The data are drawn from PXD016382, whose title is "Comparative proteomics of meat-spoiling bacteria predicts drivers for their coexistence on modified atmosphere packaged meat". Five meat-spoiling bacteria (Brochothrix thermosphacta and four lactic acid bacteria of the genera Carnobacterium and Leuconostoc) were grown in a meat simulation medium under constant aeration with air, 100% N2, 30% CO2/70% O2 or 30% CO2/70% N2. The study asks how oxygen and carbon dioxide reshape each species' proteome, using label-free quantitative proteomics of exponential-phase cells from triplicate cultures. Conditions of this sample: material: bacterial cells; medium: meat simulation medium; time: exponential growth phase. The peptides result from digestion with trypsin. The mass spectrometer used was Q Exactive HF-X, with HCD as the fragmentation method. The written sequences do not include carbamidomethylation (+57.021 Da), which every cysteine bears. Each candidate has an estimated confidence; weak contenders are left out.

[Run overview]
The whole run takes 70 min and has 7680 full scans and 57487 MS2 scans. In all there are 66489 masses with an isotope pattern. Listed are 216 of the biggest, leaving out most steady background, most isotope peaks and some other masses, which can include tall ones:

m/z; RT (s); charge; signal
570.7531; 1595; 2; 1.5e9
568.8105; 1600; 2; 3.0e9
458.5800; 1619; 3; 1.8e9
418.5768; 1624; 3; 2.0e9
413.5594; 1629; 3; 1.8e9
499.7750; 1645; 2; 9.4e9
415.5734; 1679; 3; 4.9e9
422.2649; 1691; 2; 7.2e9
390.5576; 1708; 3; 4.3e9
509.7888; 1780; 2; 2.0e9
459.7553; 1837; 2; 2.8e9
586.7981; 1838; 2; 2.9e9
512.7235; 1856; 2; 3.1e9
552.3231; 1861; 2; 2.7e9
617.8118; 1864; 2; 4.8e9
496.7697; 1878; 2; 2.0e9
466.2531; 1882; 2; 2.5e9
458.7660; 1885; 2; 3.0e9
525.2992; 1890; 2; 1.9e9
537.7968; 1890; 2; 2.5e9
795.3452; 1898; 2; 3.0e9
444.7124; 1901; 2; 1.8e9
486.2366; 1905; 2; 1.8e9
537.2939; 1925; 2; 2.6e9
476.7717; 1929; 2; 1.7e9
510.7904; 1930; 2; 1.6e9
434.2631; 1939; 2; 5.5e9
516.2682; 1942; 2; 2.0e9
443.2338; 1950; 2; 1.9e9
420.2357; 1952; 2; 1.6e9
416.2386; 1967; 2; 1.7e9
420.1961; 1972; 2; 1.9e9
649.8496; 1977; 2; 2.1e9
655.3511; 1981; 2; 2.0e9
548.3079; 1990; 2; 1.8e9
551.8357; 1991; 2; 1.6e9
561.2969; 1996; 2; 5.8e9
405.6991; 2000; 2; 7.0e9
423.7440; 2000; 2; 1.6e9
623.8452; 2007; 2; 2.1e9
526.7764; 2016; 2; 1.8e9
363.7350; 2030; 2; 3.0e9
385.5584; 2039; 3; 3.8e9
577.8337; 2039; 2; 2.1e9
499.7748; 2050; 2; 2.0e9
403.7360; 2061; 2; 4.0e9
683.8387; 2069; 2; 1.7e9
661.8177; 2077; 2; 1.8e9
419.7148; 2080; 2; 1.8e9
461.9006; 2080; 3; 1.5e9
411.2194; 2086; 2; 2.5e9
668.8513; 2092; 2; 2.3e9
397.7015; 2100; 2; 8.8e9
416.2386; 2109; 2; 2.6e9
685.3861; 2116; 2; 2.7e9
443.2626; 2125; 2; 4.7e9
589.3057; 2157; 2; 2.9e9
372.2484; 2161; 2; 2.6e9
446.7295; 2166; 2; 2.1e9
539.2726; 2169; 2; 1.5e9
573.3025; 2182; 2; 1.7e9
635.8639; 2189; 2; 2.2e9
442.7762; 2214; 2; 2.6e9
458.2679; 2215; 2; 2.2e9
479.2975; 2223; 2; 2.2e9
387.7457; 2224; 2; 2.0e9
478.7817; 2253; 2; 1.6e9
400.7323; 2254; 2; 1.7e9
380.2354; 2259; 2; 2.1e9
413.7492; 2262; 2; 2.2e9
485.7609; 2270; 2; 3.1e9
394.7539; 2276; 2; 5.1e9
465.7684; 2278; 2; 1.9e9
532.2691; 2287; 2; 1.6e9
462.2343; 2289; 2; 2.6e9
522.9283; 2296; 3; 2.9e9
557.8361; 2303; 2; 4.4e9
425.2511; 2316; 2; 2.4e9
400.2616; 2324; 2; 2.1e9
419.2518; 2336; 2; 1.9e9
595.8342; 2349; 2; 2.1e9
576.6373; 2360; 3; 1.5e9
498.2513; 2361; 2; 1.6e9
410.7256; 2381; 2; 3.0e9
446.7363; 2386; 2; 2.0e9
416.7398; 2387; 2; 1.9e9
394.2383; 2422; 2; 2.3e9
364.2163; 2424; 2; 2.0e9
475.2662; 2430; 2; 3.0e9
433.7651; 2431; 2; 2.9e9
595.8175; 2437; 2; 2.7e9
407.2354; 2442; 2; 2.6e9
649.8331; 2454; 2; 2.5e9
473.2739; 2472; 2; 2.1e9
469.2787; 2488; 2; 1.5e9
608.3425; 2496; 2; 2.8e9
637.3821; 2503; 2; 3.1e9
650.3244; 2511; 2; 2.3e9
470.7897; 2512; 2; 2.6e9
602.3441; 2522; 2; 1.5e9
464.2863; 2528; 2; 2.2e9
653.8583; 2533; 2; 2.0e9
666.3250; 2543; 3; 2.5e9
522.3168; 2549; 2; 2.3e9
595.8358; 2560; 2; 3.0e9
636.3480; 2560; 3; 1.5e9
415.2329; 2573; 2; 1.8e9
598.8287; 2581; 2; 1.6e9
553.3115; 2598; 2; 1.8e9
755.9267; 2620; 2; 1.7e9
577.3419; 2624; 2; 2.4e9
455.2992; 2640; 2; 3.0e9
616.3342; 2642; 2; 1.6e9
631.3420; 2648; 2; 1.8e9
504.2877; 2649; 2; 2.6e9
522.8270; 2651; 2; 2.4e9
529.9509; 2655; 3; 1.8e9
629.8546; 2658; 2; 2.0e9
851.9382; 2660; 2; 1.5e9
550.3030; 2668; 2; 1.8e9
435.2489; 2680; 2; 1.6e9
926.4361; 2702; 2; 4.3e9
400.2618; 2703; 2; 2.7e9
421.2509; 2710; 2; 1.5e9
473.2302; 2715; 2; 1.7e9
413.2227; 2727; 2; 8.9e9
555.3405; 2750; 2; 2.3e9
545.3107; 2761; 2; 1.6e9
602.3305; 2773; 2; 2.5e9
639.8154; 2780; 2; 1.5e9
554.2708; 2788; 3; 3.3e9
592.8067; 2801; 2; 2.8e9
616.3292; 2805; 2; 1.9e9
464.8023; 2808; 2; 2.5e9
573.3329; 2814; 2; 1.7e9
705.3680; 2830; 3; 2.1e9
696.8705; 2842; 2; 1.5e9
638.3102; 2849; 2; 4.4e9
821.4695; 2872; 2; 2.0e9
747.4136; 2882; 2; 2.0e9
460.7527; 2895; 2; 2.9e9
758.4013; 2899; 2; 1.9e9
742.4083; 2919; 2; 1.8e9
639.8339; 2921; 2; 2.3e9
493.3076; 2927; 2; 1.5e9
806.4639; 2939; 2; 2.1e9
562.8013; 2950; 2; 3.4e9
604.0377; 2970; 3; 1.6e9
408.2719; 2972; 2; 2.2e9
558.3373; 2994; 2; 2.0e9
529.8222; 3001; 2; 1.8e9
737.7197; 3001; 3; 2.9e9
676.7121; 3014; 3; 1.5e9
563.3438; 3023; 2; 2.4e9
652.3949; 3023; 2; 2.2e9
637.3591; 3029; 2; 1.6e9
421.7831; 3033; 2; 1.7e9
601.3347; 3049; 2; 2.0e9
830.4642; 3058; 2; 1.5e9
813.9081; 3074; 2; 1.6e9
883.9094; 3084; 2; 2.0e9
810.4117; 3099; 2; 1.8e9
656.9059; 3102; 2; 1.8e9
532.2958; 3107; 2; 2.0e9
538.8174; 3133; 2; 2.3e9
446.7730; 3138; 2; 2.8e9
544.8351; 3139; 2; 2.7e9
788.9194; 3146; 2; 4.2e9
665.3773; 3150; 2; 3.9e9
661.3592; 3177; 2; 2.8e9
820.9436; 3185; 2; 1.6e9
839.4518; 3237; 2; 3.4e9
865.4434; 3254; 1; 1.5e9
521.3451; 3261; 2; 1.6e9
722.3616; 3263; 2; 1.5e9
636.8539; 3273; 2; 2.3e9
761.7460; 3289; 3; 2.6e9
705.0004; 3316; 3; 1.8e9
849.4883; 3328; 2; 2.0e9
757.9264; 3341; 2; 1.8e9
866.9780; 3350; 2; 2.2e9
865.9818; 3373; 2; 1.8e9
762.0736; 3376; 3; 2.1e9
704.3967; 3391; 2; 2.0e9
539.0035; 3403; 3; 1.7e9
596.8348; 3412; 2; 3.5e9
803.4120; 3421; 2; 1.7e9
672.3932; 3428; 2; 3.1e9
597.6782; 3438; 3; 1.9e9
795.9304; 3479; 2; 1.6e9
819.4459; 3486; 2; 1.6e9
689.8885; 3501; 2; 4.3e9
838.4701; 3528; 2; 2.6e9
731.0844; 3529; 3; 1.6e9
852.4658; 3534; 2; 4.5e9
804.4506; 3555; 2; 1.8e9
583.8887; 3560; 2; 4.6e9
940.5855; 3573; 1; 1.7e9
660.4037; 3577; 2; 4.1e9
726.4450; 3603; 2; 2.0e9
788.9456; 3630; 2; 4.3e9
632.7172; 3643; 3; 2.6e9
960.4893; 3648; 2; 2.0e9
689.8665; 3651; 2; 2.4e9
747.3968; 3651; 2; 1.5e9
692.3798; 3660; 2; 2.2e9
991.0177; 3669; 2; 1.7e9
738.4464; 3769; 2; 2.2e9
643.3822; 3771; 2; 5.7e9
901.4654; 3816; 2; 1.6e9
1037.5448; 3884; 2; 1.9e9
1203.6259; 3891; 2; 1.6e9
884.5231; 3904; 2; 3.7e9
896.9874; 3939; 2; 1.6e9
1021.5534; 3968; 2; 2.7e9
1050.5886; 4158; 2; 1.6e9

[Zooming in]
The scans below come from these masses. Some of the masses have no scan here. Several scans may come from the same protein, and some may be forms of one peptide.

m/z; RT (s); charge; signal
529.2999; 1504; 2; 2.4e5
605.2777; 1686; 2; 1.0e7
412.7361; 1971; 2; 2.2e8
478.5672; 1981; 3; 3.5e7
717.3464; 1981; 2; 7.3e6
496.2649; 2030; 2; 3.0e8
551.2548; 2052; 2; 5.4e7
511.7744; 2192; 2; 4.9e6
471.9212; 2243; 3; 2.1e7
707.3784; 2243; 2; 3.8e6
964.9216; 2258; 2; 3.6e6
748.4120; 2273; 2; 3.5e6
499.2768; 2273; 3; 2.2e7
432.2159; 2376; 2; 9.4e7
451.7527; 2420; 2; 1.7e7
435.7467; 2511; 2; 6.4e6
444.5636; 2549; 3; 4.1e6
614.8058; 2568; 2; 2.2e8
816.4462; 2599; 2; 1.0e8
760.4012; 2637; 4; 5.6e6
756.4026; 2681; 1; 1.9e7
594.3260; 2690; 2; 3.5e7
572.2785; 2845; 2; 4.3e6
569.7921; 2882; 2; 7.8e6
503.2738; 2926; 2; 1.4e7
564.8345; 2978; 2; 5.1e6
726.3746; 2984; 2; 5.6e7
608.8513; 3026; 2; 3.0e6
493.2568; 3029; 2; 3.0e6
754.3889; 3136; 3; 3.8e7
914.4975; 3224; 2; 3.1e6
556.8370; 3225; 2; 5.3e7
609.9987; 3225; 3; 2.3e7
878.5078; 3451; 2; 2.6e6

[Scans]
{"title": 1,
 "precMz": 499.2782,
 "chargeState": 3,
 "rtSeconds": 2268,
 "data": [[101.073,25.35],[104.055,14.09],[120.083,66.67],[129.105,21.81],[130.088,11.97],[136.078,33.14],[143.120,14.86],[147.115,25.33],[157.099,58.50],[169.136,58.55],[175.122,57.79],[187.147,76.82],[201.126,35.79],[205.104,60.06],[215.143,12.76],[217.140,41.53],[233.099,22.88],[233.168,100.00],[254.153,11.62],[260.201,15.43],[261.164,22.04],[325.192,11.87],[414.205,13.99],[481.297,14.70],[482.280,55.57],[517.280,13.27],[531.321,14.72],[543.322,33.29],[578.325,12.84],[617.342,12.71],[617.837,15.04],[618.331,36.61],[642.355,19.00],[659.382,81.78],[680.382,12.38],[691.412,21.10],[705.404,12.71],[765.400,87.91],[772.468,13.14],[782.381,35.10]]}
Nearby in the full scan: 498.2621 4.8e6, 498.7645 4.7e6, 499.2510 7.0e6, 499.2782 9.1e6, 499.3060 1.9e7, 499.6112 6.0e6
Possible peptides:
#1 LMQTTQLHPGELK (probable)
Source protein: Pyrroline-5-carboxylate reductase (proC, A0A1D2LJ51)
Fragment annotation:
- y_1 +K, 147.12
- y_2 +L, 260.20
- y_5 +PGE, 543.32
- y_6 +H, 680.38
- y_1-NH3, 130.09
- y_11-H2O^2, 617.34
- y_11-NH3^2, 617.84
- a_2, 217.14
- imm. M, 104.06

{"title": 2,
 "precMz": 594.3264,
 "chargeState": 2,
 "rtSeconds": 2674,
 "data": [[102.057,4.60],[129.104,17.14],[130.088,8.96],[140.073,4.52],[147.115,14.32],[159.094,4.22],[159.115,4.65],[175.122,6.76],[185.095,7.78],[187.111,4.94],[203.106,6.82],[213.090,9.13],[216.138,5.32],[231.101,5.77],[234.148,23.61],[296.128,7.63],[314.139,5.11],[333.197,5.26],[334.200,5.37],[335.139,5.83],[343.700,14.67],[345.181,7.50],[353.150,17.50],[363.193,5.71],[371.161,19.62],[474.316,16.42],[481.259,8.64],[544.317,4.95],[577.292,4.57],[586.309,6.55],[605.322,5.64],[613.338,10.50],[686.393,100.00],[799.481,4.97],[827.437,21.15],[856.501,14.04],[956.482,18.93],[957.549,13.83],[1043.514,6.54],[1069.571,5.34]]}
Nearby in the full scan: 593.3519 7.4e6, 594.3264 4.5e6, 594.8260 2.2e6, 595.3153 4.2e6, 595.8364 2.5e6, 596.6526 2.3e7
Possible peptides:
#1 ETTGLPDSVLR (confident)
Source protein: Putative tRNA (cytidine(34)-2'-O)-methyltransferase (trmL, A0A1D2K9R3)
Fragment annotation:
- y_1 +R, 175.12
- y_6, 686.39
- y_6^2, 343.70
- y_7 +L, 799.48
- y_8 +G, 856.50
- y_9 +T, 957.55
- b_2 +ET, 231.10
- b_2-H2O, 213.09
- b_3-H2O, 314.14
- b_4-H2O, 371.16
- a_1, 102.06
- a_2, 203.11
- int(SV-CO), 159.12
- int(SV), 187.11

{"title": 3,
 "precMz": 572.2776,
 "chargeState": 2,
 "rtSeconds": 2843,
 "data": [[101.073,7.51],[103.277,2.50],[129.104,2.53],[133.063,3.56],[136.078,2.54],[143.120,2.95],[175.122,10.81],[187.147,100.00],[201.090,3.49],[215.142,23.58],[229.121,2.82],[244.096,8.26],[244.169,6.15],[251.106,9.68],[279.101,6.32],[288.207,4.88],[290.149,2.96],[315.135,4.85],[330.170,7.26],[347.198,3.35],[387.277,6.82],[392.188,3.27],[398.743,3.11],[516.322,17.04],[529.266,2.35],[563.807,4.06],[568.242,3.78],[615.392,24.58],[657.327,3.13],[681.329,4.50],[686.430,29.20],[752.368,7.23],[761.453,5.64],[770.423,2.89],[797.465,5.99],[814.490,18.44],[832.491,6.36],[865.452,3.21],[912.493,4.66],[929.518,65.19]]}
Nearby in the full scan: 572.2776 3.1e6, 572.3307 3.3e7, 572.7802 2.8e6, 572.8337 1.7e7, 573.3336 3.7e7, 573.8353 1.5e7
Possible peptides:
#1 DYLAIYDDR (probable)
Source protein: DUF2479 domain-containing protein (CNY62_01450, A0A1D2KT36)
Fragment annotation:
- y_1 +R, 175.12
- y_2 +D, 290.15
- y_4 +YD, 568.24
- y_5 +I, 681.33
- y_6 +A, 752.37
- y_7 +L, 865.45
- b_2 +DY, 279.10
- b_3 +L, 392.19
- a_2, 251.11
- imm. Y, 136.08
Probable second peptide in the scan: TLDQAVEVLR, 2+, precursor 572.33. Ions: b_2 215.14, y_2 288.21, b_3 330.17, y_3 387.28, y_4 516.32, b_5 529.27, y_5 615.39, y_6 686.43, y_7 814.49, y_8 929.52

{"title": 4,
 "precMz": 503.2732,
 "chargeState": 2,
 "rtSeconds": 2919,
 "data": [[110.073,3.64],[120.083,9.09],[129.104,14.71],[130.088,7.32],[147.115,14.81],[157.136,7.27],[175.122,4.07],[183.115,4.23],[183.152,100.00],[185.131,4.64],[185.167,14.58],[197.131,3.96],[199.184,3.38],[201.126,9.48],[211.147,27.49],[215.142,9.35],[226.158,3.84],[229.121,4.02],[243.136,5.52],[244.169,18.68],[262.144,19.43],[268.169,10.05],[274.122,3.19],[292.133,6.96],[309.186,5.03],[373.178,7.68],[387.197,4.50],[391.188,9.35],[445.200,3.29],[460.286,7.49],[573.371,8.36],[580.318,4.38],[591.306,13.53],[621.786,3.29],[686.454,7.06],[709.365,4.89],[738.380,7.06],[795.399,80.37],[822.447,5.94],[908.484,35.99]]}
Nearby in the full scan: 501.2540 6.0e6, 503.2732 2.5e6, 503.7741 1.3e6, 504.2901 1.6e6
Possible peptides:
#1 PLGFSLEDK (confident)
Source protein: Putative tRNA (cytidine(34)-2'-O)-methyltransferase (trmL, A0A1D2K9R3)
Fragment annotation:
- y_1 +K, 147.12
- y_2 +D, 262.14
- y_3 +E, 391.19
- y_5 +SL, 591.31
- y_6 +F, 738.38
- y_7 +G, 795.40
- y_8 +L, 908.48
- b_2 +PL, 211.15
- b_3 +G, 268.17
- y_1-H2O, 129.10
- y_1-NH3, 130.09
- y_3-H2O, 373.18
- a_2, 183.15
- int(SL-H2O), 183.12
- int(SL), 201.13
- int(LE-CO), 215.14
- int(LE), 243.14
- int(GFS-H2O), 274.12
- int(GFS), 292.13
- int(SLED), 445.20
- imm. F, 120.08

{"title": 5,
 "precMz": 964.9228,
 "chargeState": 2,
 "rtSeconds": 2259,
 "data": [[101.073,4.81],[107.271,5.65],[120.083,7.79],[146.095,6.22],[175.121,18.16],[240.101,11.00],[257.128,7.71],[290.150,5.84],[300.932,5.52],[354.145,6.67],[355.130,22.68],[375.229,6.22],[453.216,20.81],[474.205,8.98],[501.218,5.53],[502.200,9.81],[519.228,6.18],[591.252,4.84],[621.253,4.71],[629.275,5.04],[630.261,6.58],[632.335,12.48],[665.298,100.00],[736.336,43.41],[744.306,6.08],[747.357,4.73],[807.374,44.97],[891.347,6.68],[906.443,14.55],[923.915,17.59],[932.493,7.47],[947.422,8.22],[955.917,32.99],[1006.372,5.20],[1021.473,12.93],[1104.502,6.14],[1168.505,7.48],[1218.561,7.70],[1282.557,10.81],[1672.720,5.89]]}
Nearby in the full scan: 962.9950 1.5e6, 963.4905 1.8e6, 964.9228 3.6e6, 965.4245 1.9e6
Possible peptides:
#1 QQDFQNM[Oxidation]DVAAPDYDR (confident)
Source protein: Putative tRNA (cytidine(34)-2'-O)-methyltransferase (trmL, A0A1D2K9R3)
Fragment annotation:
- y_1 +R, 175.12
- y_2 +D, 290.15
- y_3 +Y, 453.22
- y_5 +PD, 665.30
- y_6 +A, 736.34
- y_7 +A, 807.37
- y_8 +V, 906.44
- y_9 +D, 1021.47
- y_10 +M[Oxidation], 1168.51
- y_11 +N, 1282.56
- y_14 +DFQ, 1672.72
- b_2 +QQ, 257.13
- b_4 +DF, 519.23
- y_11-CH4SO, 1218.56
- b_2-NH3, 240.10
- b_3-H2O, 354.15
- b_3-NH3, 355.13
- b_4-H2O, 501.22
- b_4-NH3, 502.20
- b_5-H2O, 629.28
- b_5-NH3, 630.26
- b_6-NH3, 744.31
- b_7-NH3, 891.35
- b_8-NH3, 1006.37
- a_1, 101.07
- precursor-H2O^2, 955.92
- imm. F, 120.08

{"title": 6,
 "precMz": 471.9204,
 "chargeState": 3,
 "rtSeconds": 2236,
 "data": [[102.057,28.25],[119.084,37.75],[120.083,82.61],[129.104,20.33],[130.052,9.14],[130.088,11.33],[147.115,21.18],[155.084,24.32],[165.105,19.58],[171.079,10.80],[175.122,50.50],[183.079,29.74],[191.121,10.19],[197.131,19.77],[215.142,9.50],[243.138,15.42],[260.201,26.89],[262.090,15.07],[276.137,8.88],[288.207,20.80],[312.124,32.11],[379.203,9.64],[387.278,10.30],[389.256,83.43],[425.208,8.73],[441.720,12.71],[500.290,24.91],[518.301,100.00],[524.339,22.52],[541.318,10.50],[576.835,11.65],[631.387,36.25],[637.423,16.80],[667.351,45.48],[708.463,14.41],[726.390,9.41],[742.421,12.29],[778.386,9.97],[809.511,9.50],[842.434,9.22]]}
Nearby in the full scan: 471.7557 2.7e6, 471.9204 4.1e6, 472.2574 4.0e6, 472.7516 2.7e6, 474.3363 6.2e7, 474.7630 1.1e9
Possible peptides:
#1 TCAGTNTALHLVR (confident)
Source protein: Putative tRNA (cytidine(34)-2'-O)-methyltransferase (trmL, A0A1D2K9R3)
Fragment annotation:
- y_1 +R, 175.12
- y_3 +LV, 387.28
- y_4 +H, 524.34
- y_5 +L, 637.42
- y_6 +A, 708.46
- y_7 +T, 809.51
- y_10^2 +GTN, 541.32
- y_11^2 +A, 576.84
- b_2 +TC, 262.09

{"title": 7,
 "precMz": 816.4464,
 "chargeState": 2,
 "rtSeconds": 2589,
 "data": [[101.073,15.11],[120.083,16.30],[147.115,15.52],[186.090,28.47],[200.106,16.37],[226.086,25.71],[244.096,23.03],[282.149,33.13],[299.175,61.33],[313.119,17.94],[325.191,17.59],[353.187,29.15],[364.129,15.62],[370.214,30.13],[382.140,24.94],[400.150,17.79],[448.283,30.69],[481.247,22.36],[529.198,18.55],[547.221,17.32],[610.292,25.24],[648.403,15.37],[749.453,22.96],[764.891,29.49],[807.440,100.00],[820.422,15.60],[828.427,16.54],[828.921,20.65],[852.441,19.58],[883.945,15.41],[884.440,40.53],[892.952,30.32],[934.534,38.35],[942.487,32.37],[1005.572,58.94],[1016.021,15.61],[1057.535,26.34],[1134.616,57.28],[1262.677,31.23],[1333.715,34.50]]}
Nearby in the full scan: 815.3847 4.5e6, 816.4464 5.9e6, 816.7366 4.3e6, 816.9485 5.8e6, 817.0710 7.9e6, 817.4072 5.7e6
Possible peptides:
#1 QGLAQEANATSISTLK (confident)
Source protein: Large ribosomal subunit protein bL9 (rplI, A0A1D2L124)
Fragment annotation:
- y_1 +K, 147.12
- y_4 +STL, 448.28
- y_6 +SI, 648.40
- y_7 +T, 749.45
- y_9 +NA, 934.53
- y_10 +A, 1005.57
- y_11 +E, 1134.62
- y_12 +Q, 1262.68
- y_13 +A, 1333.72
- b_2 +QG, 186.09
- b_3 +L, 299.18
- b_4 +A, 370.21
- b_3-NH3, 282.15
- b_4-NH3, 353.19
- b_5-NH3, 481.25
- b_6-NH3, 610.29
- a_1, 101.07
- precursor-H2O^2, 807.44
- int(AQ), 200.11

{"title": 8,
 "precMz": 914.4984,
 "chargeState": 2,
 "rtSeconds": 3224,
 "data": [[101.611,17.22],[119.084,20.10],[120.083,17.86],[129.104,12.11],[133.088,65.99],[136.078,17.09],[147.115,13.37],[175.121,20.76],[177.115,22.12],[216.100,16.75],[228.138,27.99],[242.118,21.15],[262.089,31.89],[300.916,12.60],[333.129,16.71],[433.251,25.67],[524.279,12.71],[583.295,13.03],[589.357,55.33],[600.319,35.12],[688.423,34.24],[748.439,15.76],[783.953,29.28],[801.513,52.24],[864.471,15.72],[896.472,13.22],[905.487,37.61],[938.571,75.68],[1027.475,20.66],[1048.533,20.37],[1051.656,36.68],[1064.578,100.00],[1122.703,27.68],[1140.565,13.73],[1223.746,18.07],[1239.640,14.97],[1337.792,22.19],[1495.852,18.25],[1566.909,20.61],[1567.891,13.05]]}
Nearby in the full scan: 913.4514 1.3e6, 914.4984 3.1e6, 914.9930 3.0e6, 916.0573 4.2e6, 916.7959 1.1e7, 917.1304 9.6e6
Against scan 6, this peptide measures about 414.24 Da heavier. The peaks in common include that scan's b_2. Moved by the same mass: scan 6's y_1 to 589.36 (y_5 here), y_3 to 801.51 (y_7 here), y_4 to 938.57 (y_8 here), y_5 to 1051.66 (y_9 here), y_6 to 1122.70 (y_10 here).
Possible peptides:
#1 TCAGTNTALHLVRPLGF (confident)
Source protein: Putative tRNA (cytidine(34)-2'-O)-methyltransferase (trmL, A0A1D2K9R3)
Fragment annotation:
- y_4, 433.25
- y_5 +R, 589.36
- y_6 +V, 688.42
- y_7 +L, 801.51
- y_8 +H, 938.57
- y_9 +L, 1051.66
- y_10 +A, 1122.70
- y_11 +T, 1223.75
- y_12 +N, 1337.79
- y_14 +GT, 1495.85
- y_14^2, 748.44
- y_15 +A, 1566.91
- y_15^2, 783.95
- b_2 +TC, 262.09
- b_3 +A, 333.13
- b_10, 1027.48
- b_11 +L, 1140.57
- b_12 +V, 1239.64
- precursor-H2O^2, 905.49
- int(TN), 216.10
- imm. F, 120.08

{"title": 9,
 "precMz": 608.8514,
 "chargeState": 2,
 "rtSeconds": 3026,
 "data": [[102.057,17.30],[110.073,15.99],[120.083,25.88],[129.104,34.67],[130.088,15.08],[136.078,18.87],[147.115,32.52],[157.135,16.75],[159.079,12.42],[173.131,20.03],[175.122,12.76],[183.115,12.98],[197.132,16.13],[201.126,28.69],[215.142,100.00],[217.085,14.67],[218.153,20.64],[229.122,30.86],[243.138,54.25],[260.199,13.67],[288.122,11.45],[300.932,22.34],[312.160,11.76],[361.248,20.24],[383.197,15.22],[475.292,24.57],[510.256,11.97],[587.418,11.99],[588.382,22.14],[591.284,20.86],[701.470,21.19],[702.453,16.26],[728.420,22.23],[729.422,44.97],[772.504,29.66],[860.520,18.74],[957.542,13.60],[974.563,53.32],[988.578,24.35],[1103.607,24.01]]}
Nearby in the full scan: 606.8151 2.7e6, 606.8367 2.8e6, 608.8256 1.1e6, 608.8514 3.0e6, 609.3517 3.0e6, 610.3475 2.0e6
Possible peptides:
#1 LENGTDLLTLK (confident)
Source protein: DUF2479 domain-containing protein (CNY62_01450, A0A1D2KT36)
Fragment annotation:
- y_1 +K, 147.12
- y_2 +L, 260.20
- y_3 +T, 361.25
- y_5 +LL, 587.42
- y_6 +D, 702.45
- y_8 +GT, 860.52
- y_9 +N, 974.56
- y_10 +E, 1103.61
- b_2 +LE, 243.14
- y_1-H2O, 129.10
- y_1-NH3, 130.09
- y_9-NH3, 957.54
- a_2, 215.14
- imm. E, 102.06

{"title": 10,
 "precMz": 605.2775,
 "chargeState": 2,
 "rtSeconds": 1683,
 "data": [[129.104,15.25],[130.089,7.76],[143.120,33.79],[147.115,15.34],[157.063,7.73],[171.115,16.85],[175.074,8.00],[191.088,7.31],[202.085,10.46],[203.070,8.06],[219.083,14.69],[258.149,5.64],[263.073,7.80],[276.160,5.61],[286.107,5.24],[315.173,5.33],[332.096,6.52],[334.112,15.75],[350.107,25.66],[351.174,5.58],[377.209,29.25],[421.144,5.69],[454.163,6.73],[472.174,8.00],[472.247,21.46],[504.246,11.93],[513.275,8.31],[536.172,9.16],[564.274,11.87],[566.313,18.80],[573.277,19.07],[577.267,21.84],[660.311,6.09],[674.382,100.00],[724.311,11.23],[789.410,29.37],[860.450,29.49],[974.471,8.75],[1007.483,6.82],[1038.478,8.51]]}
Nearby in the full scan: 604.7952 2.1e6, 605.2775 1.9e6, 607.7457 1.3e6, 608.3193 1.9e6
Possible peptides:
#1 SDM[Oxidation]ADPSITEK (confident)
Source protein: Ribosome biogenesis GTPase A (ylqF, A0A1D2LWK7)
Fragment annotation:
- y_1 +K, 147.12
- y_2 +E, 276.16
- y_3 +T, 377.21
- y_6 +PSI, 674.38
- y_7 +D, 789.41
- y_8 +A, 860.45
- y_9 +M[Oxidation], 1007.48
- y_9^2, 504.25
- b_2 +SD, 203.07
- b_3 +M[Oxidation], 350.11
- b_4 +A, 421.14
- b_5 +D, 536.17
- y_1-H2O, 129.10
- y_1-NH3, 130.09
- y_2-H2O, 258.15
- y_9-CH4SO^2, 472.25
- b_3-CH4SO, 286.11
- b_3-H2O, 332.10
- b_5-CH4SO, 472.17
- a_2, 175.07
- precursor-CH4SO^2, 573.28
- int(M[Oxidation]A-CO), 191.09
- int(M[Oxidation]A), 219.08
- int(DM[Oxidation]), 263.07
- int(DM[Oxidation]A), 334.11

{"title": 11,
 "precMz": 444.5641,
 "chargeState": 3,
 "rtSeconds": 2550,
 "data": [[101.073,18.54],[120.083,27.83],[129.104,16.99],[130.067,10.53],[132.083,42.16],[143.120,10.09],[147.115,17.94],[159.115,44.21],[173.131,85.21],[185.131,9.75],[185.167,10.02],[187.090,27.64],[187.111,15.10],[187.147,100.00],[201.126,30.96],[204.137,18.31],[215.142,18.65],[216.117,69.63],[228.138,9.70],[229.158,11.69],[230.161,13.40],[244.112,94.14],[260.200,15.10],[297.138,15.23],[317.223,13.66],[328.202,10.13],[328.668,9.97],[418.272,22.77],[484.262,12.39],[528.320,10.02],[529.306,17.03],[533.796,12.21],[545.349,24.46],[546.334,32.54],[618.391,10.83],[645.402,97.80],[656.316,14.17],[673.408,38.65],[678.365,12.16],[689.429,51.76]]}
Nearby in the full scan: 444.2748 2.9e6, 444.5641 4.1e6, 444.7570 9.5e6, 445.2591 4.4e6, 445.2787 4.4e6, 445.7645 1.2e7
Possible peptides:
#1 TIQWFPGHM[Oxidation]AK (probable)
Source protein: Ribosome biogenesis GTPase A (ylqF, A0A1D2LWK7)
Fragment annotation:
- y_1 +K, 147.12
- y_6, 656.32
- y_6^2, 328.67
- b_2 +TI, 215.14
- y_2-NH3, 201.13
- a_2, 187.15
- imm. F, 120.08

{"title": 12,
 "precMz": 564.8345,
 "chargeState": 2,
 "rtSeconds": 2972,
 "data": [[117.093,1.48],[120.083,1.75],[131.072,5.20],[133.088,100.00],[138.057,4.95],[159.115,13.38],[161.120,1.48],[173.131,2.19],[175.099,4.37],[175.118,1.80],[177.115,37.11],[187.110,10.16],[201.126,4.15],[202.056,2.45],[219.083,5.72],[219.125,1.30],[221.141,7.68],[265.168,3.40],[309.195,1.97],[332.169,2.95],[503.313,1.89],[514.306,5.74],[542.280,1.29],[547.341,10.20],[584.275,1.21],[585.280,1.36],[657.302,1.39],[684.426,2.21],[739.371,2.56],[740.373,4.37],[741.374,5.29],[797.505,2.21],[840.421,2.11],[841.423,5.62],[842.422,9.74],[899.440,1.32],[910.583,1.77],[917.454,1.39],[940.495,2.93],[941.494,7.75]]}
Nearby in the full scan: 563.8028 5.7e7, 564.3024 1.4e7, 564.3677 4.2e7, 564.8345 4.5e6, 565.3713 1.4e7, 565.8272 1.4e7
Possible peptides:
#1 AM[Oxidation]ILGIPNVGK (probable)
Source protein: Ribosome biogenesis GTPase A (ylqF, A0A1D2LWK7)
Fragment annotation:
- y_5, 514.31
- y_9, 910.58
- b_2 +AM[Oxidation], 219.08
- b_3 +I, 332.17
- y_2-NH3, 187.11

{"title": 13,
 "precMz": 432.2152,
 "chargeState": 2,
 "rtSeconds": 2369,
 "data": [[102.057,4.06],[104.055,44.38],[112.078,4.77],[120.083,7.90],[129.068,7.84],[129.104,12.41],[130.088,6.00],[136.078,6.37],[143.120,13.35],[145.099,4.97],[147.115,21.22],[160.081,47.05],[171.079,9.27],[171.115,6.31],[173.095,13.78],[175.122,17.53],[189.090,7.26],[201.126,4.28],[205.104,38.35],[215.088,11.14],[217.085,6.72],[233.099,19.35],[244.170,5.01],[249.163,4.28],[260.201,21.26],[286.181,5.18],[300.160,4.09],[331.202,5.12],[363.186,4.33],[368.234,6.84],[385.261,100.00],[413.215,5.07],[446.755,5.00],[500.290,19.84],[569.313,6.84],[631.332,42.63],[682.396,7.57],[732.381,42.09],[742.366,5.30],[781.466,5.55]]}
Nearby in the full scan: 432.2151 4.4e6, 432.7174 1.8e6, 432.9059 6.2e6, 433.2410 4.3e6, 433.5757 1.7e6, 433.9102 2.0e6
Possible peptides:
#1 MTMDPIR (confident)
Source protein: Large ribosomal subunit protein bL9 (rplI, A0A1D2L124)
Fragment annotation:
- y_1 +R, 175.12
- y_3 +PI, 385.26
- y_4 +D, 500.29
- y_5 +M, 631.33
- y_6 +T, 732.38
- b_2 +MT, 233.10
- y_3-NH3, 368.23
- b_2-H2O, 215.09
- a_2, 205.10
- imm. M, 104.06
Probable second peptide in the scan: TDGIEVLTHSPK, 3+, precursor 432.90. Ions: y_1 147.12, b_2 217.09, y_2 244.17, y_3 331.20, y_5 569.31, y_6 682.40, y_7 781.47

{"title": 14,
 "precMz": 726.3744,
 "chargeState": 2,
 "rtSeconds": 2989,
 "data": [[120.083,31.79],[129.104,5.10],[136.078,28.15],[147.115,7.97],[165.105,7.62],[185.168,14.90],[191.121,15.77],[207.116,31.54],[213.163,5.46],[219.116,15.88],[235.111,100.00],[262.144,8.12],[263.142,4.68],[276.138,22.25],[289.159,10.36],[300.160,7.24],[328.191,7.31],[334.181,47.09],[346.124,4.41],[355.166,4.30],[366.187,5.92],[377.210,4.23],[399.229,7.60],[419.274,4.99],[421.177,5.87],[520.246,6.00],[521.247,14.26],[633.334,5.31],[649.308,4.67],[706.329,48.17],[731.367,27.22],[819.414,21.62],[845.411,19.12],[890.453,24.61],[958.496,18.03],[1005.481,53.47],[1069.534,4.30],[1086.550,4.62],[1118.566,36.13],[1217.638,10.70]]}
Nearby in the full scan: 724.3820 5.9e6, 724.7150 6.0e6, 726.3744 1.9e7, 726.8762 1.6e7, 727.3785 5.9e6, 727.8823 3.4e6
Possible peptides:
#1 YAVIDAIGQCVDK (confident)
Source protein: Pyrroline-5-carboxylate reductase (proC, A0A1D2LJ51)
Fragment annotation:
- y_1 +K, 147.12
- y_2 +D, 262.14
- y_4 +CV, 521.25
- y_5 +Q, 649.31
- y_6 +G, 706.33
- y_7 +I, 819.41
- y_8 +A, 890.45
- y_9 +D, 1005.48
- y_10 +I, 1118.57
- y_11 +V, 1217.64
- b_2 +YA, 235.11
- b_3 +V, 334.18
- b_6 +IDA, 633.33
- y_1-H2O, 129.10
- a_2, 207.12
- int(VI-CO), 185.17
- int(VI), 213.16
- int(IDA), 300.16
- int(VID), 328.19
- int(GQC), 346.12
- int(AVID), 399.23
- imm. Y, 136.08

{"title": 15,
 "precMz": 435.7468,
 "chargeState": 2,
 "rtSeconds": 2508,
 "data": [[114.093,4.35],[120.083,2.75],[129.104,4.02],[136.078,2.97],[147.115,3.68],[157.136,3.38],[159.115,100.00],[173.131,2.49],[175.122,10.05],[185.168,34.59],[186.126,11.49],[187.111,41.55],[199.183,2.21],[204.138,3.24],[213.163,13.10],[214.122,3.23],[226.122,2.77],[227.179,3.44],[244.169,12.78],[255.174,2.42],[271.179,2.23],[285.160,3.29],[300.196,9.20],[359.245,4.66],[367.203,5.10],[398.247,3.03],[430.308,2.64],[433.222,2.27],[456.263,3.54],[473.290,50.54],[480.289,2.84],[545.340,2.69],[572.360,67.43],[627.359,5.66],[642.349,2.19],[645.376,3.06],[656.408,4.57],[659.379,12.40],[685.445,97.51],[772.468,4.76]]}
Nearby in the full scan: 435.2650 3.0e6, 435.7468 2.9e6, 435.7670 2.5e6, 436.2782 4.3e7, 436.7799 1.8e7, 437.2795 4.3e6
Possible peptides:
#1 GSVFIYGK (probable)
Source protein: DUF2479 domain-containing protein (CNY62_01450, A0A1D2KT36)
Fragment annotation:
- y_1 +K, 147.12
- y_2 +G, 204.14
- y_3 +Y, 367.20
- y_4 +I, 480.29
- y_5 +F, 627.36
- y_1-H2O, 129.10
- y_2-H2O, 186.13
- y_2-NH3, 187.11
- b_3-H2O, 226.12
- imm. F, 120.08
- imm. Y, 136.08

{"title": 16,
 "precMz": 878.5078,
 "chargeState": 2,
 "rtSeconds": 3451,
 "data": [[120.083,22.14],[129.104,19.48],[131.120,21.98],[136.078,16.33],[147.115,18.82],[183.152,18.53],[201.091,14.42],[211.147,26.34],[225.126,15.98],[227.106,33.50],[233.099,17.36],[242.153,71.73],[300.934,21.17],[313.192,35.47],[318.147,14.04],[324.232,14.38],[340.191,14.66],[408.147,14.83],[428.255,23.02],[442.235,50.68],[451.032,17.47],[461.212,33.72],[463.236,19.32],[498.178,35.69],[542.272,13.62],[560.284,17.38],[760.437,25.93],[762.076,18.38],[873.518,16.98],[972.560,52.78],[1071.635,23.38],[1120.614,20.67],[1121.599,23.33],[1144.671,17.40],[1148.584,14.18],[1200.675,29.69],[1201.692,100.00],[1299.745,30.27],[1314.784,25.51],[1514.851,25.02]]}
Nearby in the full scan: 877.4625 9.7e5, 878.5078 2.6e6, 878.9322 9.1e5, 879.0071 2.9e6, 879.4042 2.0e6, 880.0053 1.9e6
Possible peptides:
#1 LQAEIGGTLLSNIEVAK (probable)
Source protein: Pyrroline-5-carboxylate reductase (proC, A0A1D2LJ51)
Fragment annotation:
- y_1 +K, 147.12
- y_7, 760.44
- y_8 +L, 873.52
- y_11 +GTL, 1144.67
- y_12 +G, 1201.69
- y_13 +I, 1314.78
- y_15 +AE, 1514.85
- b_2 +LQ, 242.15
- b_3 +A, 313.19
- b_4 +E, 442.24
- y_1-H2O, 129.10
- y_4-H2O, 428.26
- b_2-NH3, 225.13

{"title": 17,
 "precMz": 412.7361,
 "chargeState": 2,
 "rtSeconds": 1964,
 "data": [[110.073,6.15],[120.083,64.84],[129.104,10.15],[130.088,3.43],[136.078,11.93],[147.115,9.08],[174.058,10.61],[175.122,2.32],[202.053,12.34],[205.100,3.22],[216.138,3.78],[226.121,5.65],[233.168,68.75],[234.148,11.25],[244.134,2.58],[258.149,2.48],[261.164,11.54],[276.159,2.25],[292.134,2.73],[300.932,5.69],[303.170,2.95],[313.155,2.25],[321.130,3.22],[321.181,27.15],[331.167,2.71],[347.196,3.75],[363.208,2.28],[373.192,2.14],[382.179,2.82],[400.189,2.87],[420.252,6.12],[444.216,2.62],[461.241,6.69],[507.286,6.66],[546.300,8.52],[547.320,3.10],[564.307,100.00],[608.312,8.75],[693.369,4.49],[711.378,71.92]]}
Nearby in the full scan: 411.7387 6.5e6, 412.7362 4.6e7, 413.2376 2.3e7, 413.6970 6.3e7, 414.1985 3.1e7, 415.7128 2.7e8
Possible peptides:
#1 IFGSVSSK (confident)
Source protein: Large ribosomal subunit protein bL9 (rplI, A0A1D2L124)
Fragment annotation:
- y_1 +K, 147.12
- y_2 +S, 234.15
- y_3 +S, 321.18
- y_4 +V, 420.25
- y_5 +S, 507.29
- y_6 +G, 564.31
- y_7 +F, 711.38
- b_2 +IF, 261.16
- y_1-H2O, 129.10
- y_1-NH3, 130.09
- y_2-H2O, 216.14
- y_3-H2O, 303.17
- y_6-H2O, 546.30
- y_7-H2O, 693.37
- a_2, 233.17
- int(FG), 205.10
- int(GSV-H2O), 226.12
- int(GSV), 244.13
- int(FGS), 292.13
- int(GSVS), 331.17
- imm. F, 120.08

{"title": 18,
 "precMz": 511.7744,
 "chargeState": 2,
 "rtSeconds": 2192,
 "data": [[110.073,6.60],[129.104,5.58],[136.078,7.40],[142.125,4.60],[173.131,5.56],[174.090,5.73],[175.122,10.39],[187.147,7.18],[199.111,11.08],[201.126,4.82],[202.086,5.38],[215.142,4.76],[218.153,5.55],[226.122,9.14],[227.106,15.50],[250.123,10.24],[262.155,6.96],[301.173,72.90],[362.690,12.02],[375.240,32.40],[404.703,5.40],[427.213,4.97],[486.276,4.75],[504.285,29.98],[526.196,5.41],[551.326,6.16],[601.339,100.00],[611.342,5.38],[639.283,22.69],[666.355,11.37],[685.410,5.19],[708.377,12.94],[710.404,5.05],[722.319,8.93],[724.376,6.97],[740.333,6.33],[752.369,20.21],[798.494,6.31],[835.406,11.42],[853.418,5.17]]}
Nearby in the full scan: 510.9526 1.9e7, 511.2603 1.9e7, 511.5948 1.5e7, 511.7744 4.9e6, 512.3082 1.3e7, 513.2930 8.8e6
Possible peptides:
#1 NSLGTAFNAK (probable)
Source protein: DNA-binding protein (CNY62_12500, A0A291KJJ5)
Fragment annotation:
- y_2 +AK, 218.15
- y_7, 708.38
- b_2 +NS, 202.09
- y_2-NH3, 201.13
- a_2, 174.09

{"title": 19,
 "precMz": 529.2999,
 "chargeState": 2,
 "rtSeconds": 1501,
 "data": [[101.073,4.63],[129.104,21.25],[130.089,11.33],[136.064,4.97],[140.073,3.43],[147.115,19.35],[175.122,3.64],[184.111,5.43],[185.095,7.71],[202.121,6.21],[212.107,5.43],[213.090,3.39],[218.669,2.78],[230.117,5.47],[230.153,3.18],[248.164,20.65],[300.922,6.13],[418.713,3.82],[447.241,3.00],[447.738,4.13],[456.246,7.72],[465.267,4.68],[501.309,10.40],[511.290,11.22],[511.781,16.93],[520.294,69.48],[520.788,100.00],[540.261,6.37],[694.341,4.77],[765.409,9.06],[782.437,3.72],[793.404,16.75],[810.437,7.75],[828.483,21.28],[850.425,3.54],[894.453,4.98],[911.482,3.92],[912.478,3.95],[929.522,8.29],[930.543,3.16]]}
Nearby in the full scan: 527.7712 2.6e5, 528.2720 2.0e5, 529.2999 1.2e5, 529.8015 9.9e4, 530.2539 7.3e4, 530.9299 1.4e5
Possible peptides:
#1 QTGNRPGVTK (confident)
Source protein: Ribosome biogenesis GTPase A (ylqF, A0A1D2LWK7)
Fragment annotation:
- y_1 +K, 147.12
- y_2 +T, 248.16
- y_5 +PGV, 501.31
- y_8 +GNR, 828.48
- y_9 +T, 929.52
- y_9^2, 465.27
- b_2 +QT, 230.12
- b_8, 810.44
- b_9 +T, 911.48
- b_9^2, 456.25
- y_1-H2O, 129.10
- y_1-NH3, 130.09
- y_2-H2O, 230.15
- b_2-H2O, 212.11
- b_2-NH3, 213.09
- b_5-NH3, 540.26
- b_7-NH3, 694.34
- b_8-NH3, 793.40
- b_9-NH3, 894.45
- b_9-H2O^2, 447.24
- b_9-NH3^2, 447.74
- a_1, 101.07
- a_2, 202.12
- a_8, 782.44
- precursor-H2O^2, 520.29
- precursor-NH3^2, 520.79
- b_9 isotope, 912.48

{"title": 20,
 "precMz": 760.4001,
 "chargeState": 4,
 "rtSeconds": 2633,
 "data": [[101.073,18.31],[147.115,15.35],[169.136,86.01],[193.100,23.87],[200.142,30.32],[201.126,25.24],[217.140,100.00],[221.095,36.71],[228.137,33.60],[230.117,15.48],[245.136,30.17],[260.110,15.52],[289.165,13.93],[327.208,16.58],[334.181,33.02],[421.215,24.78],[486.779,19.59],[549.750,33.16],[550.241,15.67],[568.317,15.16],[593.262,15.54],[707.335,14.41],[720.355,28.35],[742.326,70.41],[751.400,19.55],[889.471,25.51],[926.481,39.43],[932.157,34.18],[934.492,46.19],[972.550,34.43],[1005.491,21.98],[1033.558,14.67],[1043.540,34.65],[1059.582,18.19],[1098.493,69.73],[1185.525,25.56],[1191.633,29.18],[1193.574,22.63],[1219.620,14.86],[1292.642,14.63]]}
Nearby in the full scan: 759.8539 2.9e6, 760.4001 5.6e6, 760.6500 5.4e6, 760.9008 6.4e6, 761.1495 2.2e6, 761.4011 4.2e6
Possible peptides:
#1 LMQTTQLHPGELKDQVCSPGGTTIEAVK (probable)
Source protein: Pyrroline-5-carboxylate reductase (proC, A0A1D2LJ51)
Fragment annotation:
- y_1 +K, 147.12
- y_10, 972.55
- y_10^2, 486.78
- y_11 +S, 1059.58
- y_12 +C, 1219.62
- y_20^2, 1043.54
- y_25^3, 889.47
- y_26^3 +Q, 932.16
- b_2 +LM, 245.14
- a_2, 217.14
- imm. Q, 101.07

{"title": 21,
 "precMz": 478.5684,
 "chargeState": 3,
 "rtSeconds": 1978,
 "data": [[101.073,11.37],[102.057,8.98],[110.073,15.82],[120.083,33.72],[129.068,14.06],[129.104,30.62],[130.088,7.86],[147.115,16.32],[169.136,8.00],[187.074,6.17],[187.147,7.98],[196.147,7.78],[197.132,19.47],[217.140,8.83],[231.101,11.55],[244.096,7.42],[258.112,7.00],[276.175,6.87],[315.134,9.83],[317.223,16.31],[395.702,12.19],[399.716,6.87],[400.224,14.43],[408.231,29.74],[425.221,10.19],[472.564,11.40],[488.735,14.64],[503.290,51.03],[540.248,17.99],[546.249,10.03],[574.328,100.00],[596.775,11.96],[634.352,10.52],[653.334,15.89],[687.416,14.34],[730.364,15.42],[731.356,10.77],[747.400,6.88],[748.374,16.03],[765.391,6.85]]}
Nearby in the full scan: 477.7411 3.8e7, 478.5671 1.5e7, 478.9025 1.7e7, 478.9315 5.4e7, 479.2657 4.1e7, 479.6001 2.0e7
Possible peptides:
#1 QLTDGEHIDYSR (confident)
Source protein: Ribosome biogenesis GTPase A (ylqF, A0A1D2LWK7)
Fragment annotation:
- y_3 +YSR, 425.22
- y_4 +D, 540.25
- y_5 +I, 653.33
- y_6^2 +H, 395.70
- y_8^2 +GE, 488.74
- y_9^2 +D, 546.25
- y_10^2 +T, 596.78
- a_1, 101.07
- precursor-H2O^3, 472.56
- imm. E, 102.06
- imm. H, 110.07

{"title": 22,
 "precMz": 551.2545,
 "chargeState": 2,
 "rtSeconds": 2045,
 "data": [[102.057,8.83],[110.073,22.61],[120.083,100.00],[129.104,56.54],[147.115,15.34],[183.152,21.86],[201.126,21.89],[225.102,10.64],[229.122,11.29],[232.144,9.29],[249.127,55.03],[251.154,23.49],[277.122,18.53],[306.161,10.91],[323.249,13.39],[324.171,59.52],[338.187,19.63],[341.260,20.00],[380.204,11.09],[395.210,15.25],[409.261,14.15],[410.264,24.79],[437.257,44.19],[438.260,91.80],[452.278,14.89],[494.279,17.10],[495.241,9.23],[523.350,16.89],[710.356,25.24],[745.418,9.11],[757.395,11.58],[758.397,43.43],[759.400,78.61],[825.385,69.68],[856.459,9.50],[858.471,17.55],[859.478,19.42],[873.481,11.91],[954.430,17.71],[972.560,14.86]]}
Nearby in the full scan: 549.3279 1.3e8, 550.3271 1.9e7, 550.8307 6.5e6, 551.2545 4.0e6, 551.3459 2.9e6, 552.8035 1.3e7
Possible peptides:
#1 FEDSEVGYR (confident)
Source protein: Ribosome biogenesis GTPase A (ylqF, A0A1D2LWK7)
Fragment annotation:
- y_2 +YR, 338.19
- y_3 +G, 395.21
- y_4 +V, 494.28
- y_6 +SE, 710.36
- y_7 +D, 825.39
- y_8 +E, 954.43
- b_2 +FE, 277.12
- a_2, 249.13
- imm. E, 102.06
- imm. F, 120.08

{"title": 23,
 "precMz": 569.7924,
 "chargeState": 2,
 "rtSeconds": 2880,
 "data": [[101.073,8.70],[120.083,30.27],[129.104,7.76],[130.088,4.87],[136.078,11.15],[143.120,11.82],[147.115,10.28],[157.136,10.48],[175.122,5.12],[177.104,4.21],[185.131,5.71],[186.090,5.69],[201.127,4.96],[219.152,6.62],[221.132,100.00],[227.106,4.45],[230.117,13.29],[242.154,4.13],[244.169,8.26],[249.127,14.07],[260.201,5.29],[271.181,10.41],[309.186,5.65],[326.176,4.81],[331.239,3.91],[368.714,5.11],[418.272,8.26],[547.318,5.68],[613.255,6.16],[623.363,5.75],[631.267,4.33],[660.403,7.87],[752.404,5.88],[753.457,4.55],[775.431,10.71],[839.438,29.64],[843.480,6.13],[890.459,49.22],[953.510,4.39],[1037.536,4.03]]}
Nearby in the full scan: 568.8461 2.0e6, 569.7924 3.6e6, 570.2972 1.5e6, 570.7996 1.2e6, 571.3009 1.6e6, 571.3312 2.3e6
Possible peptides:
#1 TFDDLESAIK (confident)
Source protein: DUF2479 domain-containing protein (CNY62_01450, A0A1D2KT36)
Fragment annotation:
- y_1 +K, 147.12
- y_2 +I, 260.20
- y_3 +A, 331.24
- y_4 +S, 418.27
- y_5 +E, 547.32
- y_6 +L, 660.40
- y_7 +D, 775.43
- y_8 +D, 890.46
- y_9 +F, 1037.54
- b_2 +TF, 249.13
- y_1-H2O, 129.10
- y_1-NH3, 130.09
- a_2, 221.13
- int(AI-CO), 157.14
- int(AI), 185.13
- imm. F, 120.08
Probable second peptide in the scan: GAGISETFTVR, 2+, precursor 569.31. Ions: y_1 175.12, b_3 186.09, y_5 623.36, y_6 752.40, y_7 839.44

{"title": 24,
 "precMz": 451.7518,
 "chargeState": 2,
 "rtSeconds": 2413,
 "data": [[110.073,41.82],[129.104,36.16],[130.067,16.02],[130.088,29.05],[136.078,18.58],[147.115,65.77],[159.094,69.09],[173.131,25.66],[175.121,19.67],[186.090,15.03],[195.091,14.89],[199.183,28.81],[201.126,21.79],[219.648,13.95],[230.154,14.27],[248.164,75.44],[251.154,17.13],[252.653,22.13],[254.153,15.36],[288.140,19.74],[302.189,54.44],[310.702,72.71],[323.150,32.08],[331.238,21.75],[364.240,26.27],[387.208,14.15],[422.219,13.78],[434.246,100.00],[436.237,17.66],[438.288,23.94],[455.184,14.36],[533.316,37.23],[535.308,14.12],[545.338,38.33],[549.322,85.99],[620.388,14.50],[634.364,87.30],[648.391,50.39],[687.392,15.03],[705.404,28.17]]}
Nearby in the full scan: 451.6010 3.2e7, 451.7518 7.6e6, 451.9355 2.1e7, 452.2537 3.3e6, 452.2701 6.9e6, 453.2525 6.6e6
Possible peptides:
#1 EDIDVAIK (probable)
Source protein: DUF2479 domain-containing protein (CNY62_01450, A0A1D2KT36)
Fragment annotation:
- y_1 +K, 147.12
- y_3 +AI, 331.24
- y_5 +DV, 545.34
- y_1-NH3, 130.09
- b_4-H2O, 455.18

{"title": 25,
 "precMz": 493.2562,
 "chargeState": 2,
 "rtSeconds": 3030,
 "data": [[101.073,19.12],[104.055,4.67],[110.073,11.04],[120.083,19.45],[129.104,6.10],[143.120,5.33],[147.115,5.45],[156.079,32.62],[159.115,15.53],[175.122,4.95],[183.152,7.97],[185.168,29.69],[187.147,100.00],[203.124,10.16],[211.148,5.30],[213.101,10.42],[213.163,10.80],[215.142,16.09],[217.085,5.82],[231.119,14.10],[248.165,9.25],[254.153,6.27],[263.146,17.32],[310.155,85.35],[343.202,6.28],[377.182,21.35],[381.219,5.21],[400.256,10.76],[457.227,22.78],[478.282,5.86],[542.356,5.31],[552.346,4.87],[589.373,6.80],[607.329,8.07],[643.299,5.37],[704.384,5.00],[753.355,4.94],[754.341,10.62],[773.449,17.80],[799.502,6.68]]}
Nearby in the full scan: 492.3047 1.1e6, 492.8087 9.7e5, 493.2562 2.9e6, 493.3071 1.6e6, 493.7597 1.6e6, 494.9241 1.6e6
Possible peptides:
#1 TIQWFPGH (confident)
Source protein: Ribosome biogenesis GTPase A (ylqF, A0A1D2LWK7)
Fragment annotation:
- y_1 +H, 156.08
- y_2 +G, 213.10
- y_3 +P, 310.16
- y_4 +F, 457.23
- b_2 +TI, 215.14
- b_3 +Q, 343.20
- y_6-NH3, 754.34
- a_2, 187.15
- imm. Q, 101.07
- imm. H, 110.07
- imm. F, 120.08

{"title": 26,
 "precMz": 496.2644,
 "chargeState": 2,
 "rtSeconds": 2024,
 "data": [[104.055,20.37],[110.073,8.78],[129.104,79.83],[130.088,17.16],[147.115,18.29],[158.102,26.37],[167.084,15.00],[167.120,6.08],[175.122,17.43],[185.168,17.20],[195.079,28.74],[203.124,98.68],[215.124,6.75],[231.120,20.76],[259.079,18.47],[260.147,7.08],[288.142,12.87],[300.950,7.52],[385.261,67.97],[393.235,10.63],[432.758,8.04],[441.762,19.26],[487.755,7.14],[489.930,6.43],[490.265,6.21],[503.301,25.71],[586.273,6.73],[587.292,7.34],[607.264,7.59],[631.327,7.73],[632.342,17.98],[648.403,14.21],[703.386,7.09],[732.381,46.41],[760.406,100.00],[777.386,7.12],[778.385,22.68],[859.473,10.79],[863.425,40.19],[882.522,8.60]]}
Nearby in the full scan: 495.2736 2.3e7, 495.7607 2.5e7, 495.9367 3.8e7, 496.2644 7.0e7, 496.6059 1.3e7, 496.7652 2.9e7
Against scan 13, this peptide measures about 128.10 Da heavier. Shared peaks include that scan's y_1, y_3, y_5 and y_6.
Possible peptides:
#1 KMTMDPIR (confident)
Source protein: Large ribosomal subunit protein bL9 (rplI, A0A1D2L124)
Fragment annotation:
- y_1 +R, 175.12
- y_3 +PI, 385.26
- y_5 +MD, 631.33
- y_6 +T, 732.38
- y_7 +M, 863.43
- b_2 +KM, 260.15
- b_5 +TMD, 607.26
- precursor-NH3^2, 487.76
- imm. M, 104.06

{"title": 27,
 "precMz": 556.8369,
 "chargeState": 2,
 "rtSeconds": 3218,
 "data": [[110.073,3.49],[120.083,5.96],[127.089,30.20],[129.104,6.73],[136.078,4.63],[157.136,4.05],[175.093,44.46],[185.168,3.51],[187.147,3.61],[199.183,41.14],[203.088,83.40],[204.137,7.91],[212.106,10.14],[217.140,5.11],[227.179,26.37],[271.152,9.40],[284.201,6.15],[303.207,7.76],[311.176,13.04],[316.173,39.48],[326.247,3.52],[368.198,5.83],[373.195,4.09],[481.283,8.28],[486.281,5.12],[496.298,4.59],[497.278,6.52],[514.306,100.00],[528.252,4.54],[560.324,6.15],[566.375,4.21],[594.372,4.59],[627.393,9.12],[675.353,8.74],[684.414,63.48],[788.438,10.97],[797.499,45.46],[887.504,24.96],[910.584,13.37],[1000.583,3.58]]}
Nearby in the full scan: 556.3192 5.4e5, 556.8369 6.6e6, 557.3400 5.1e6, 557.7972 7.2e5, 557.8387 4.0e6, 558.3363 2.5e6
Relative to scan 12, this peptide measures about 16.00 Da lighter. The peaks in common include scan 12's y_5 and y_9. Shifted by that mass: scan 12's b_2 to 203.09, b_3 to 316.17.
Possible peptides:
#1 AMILGIPNVGK (confident)
Source protein: Ribosome biogenesis GTPase A (ylqF, A0A1D2LWK7)
Fragment annotation:
- y_2 +GK, 204.14
- y_3 +V, 303.21
- y_5 +PN, 514.31
- y_6 +I, 627.39
- y_7 +G, 684.41
- y_8 +L, 797.50
- y_9 +I, 910.58
- b_2 +AM, 203.09
- b_3 +I, 316.17
- b_5 +LG, 486.28
- y_1-H2O, 129.10
- y_5-NH3, 497.28
- a_2, 175.09
- int(IL-CO), 199.18
- int(PN), 212.11
- int(IL), 227.18
- int(ILG), 284.20
- int(PNV), 311.18
- int(PNVG), 368.20

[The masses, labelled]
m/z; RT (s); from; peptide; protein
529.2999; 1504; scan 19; QTGNRPGVTK; ylqF
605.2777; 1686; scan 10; SDM[Oxidation]ADPSITEK; ylqF
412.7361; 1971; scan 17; IFGSVSSK; rplI
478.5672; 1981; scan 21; QLTDGEHIDYSR; ylqF
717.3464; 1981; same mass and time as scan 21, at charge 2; QLTDGEHIDYSR; ylqF
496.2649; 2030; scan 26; KMTMDPIR; rplI
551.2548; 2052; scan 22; FEDSEVGYR; ylqF
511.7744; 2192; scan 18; NSLGTAFNAK; DNA-binding protein (A0A291KJJ5)
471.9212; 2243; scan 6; TCAGTNTALHLVR; trmL
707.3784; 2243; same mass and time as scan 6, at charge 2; TCAGTNTALHLVR; trmL
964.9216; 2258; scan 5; QQDFQNM[Oxidation]DVAAPDYDR; trmL
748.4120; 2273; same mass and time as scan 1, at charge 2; LMQTTQLHPGELK; proC
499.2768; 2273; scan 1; LMQTTQLHPGELK; proC
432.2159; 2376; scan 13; MTMDPIR; rplI
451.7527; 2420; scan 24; EDIDVAIK; DUF2479 domain-containing protein (A0A1D2KT36)
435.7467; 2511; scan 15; GSVFIYGK; DUF2479 domain-containing protein (A0A1D2KT36)
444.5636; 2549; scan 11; TIQWFPGHM[Oxidation]AK; ylqF
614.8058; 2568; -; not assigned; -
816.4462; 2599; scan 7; QGLAQEANATSISTLK; rplI
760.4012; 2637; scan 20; LMQTTQLHPGELKDQVCSPGGTTIEAVK; proC
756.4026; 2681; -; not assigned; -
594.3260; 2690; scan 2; ETTGLPDSVLR; trmL
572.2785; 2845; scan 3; DYLAIYDDR; DUF2479 domain-containing protein (A0A1D2KT36)
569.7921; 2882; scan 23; TFDDLESAIK; DUF2479 domain-containing protein (A0A1D2KT36)
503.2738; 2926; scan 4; PLGFSLEDK; trmL
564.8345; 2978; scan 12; AM[Oxidation]ILGIPNVGK; ylqF
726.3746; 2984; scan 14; YAVIDAIGQCVDK; proC
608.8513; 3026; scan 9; LENGTDLLTLK; DUF2479 domain-containing protein (A0A1D2KT36)
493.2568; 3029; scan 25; TIQWFPGH; ylqF
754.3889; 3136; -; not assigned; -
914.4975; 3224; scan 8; TCAGTNTALHLVRPLGF; trmL
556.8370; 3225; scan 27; AMILGIPNVGK; ylqF
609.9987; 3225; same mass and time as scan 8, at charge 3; TCAGTNTALHLVRPLGF; trmL
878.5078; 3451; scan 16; LQAEIGGTLLSNIEVAK; proC

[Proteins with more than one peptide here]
- Scans 1, 14, 16 and 20: 4 peptides of Pyrroline-5-carboxylate reductase (proC, A0A1D2LJ51). These scans cover residues 44-60, 214-241 and 250-262 of its 265 residues.
- Scans 2, 4, 5, 6 and 8: 5 peptides of Putative tRNA (cytidine(34)-2'-O)-methyltransferase (trmL, A0A1D2K9R3). These scans cover residues 22-43, 106-116 and 150-165 of its 171 residues.
- Scans 3, 9, 15, 23 and 24: 5 peptides of DUF2479 domain-containing protein (CNY62_01450, A0A1D2KT36). These scans cover residues 71-79, 139-148, 304-311, 364-374 and 442-449 of its 565 residues.
- Scans 7, 13, 17 and 26: 4 peptides of Large ribosomal subunit protein bL9 (rplI, A0A1D2L124). These scans cover residues 33-48, 89-96 and 114-121 of its 148 residues.
- Scans 10, 11, 12, 19, 21, 22, 25 and 27: 7 peptides of Ribosome biogenesis GTPase A (ylqF, A0A1D2LWK7). These scans cover residues 2-12, 60-70, 123-133, 147-156, 180-188 and 245-256 of its 298 residues.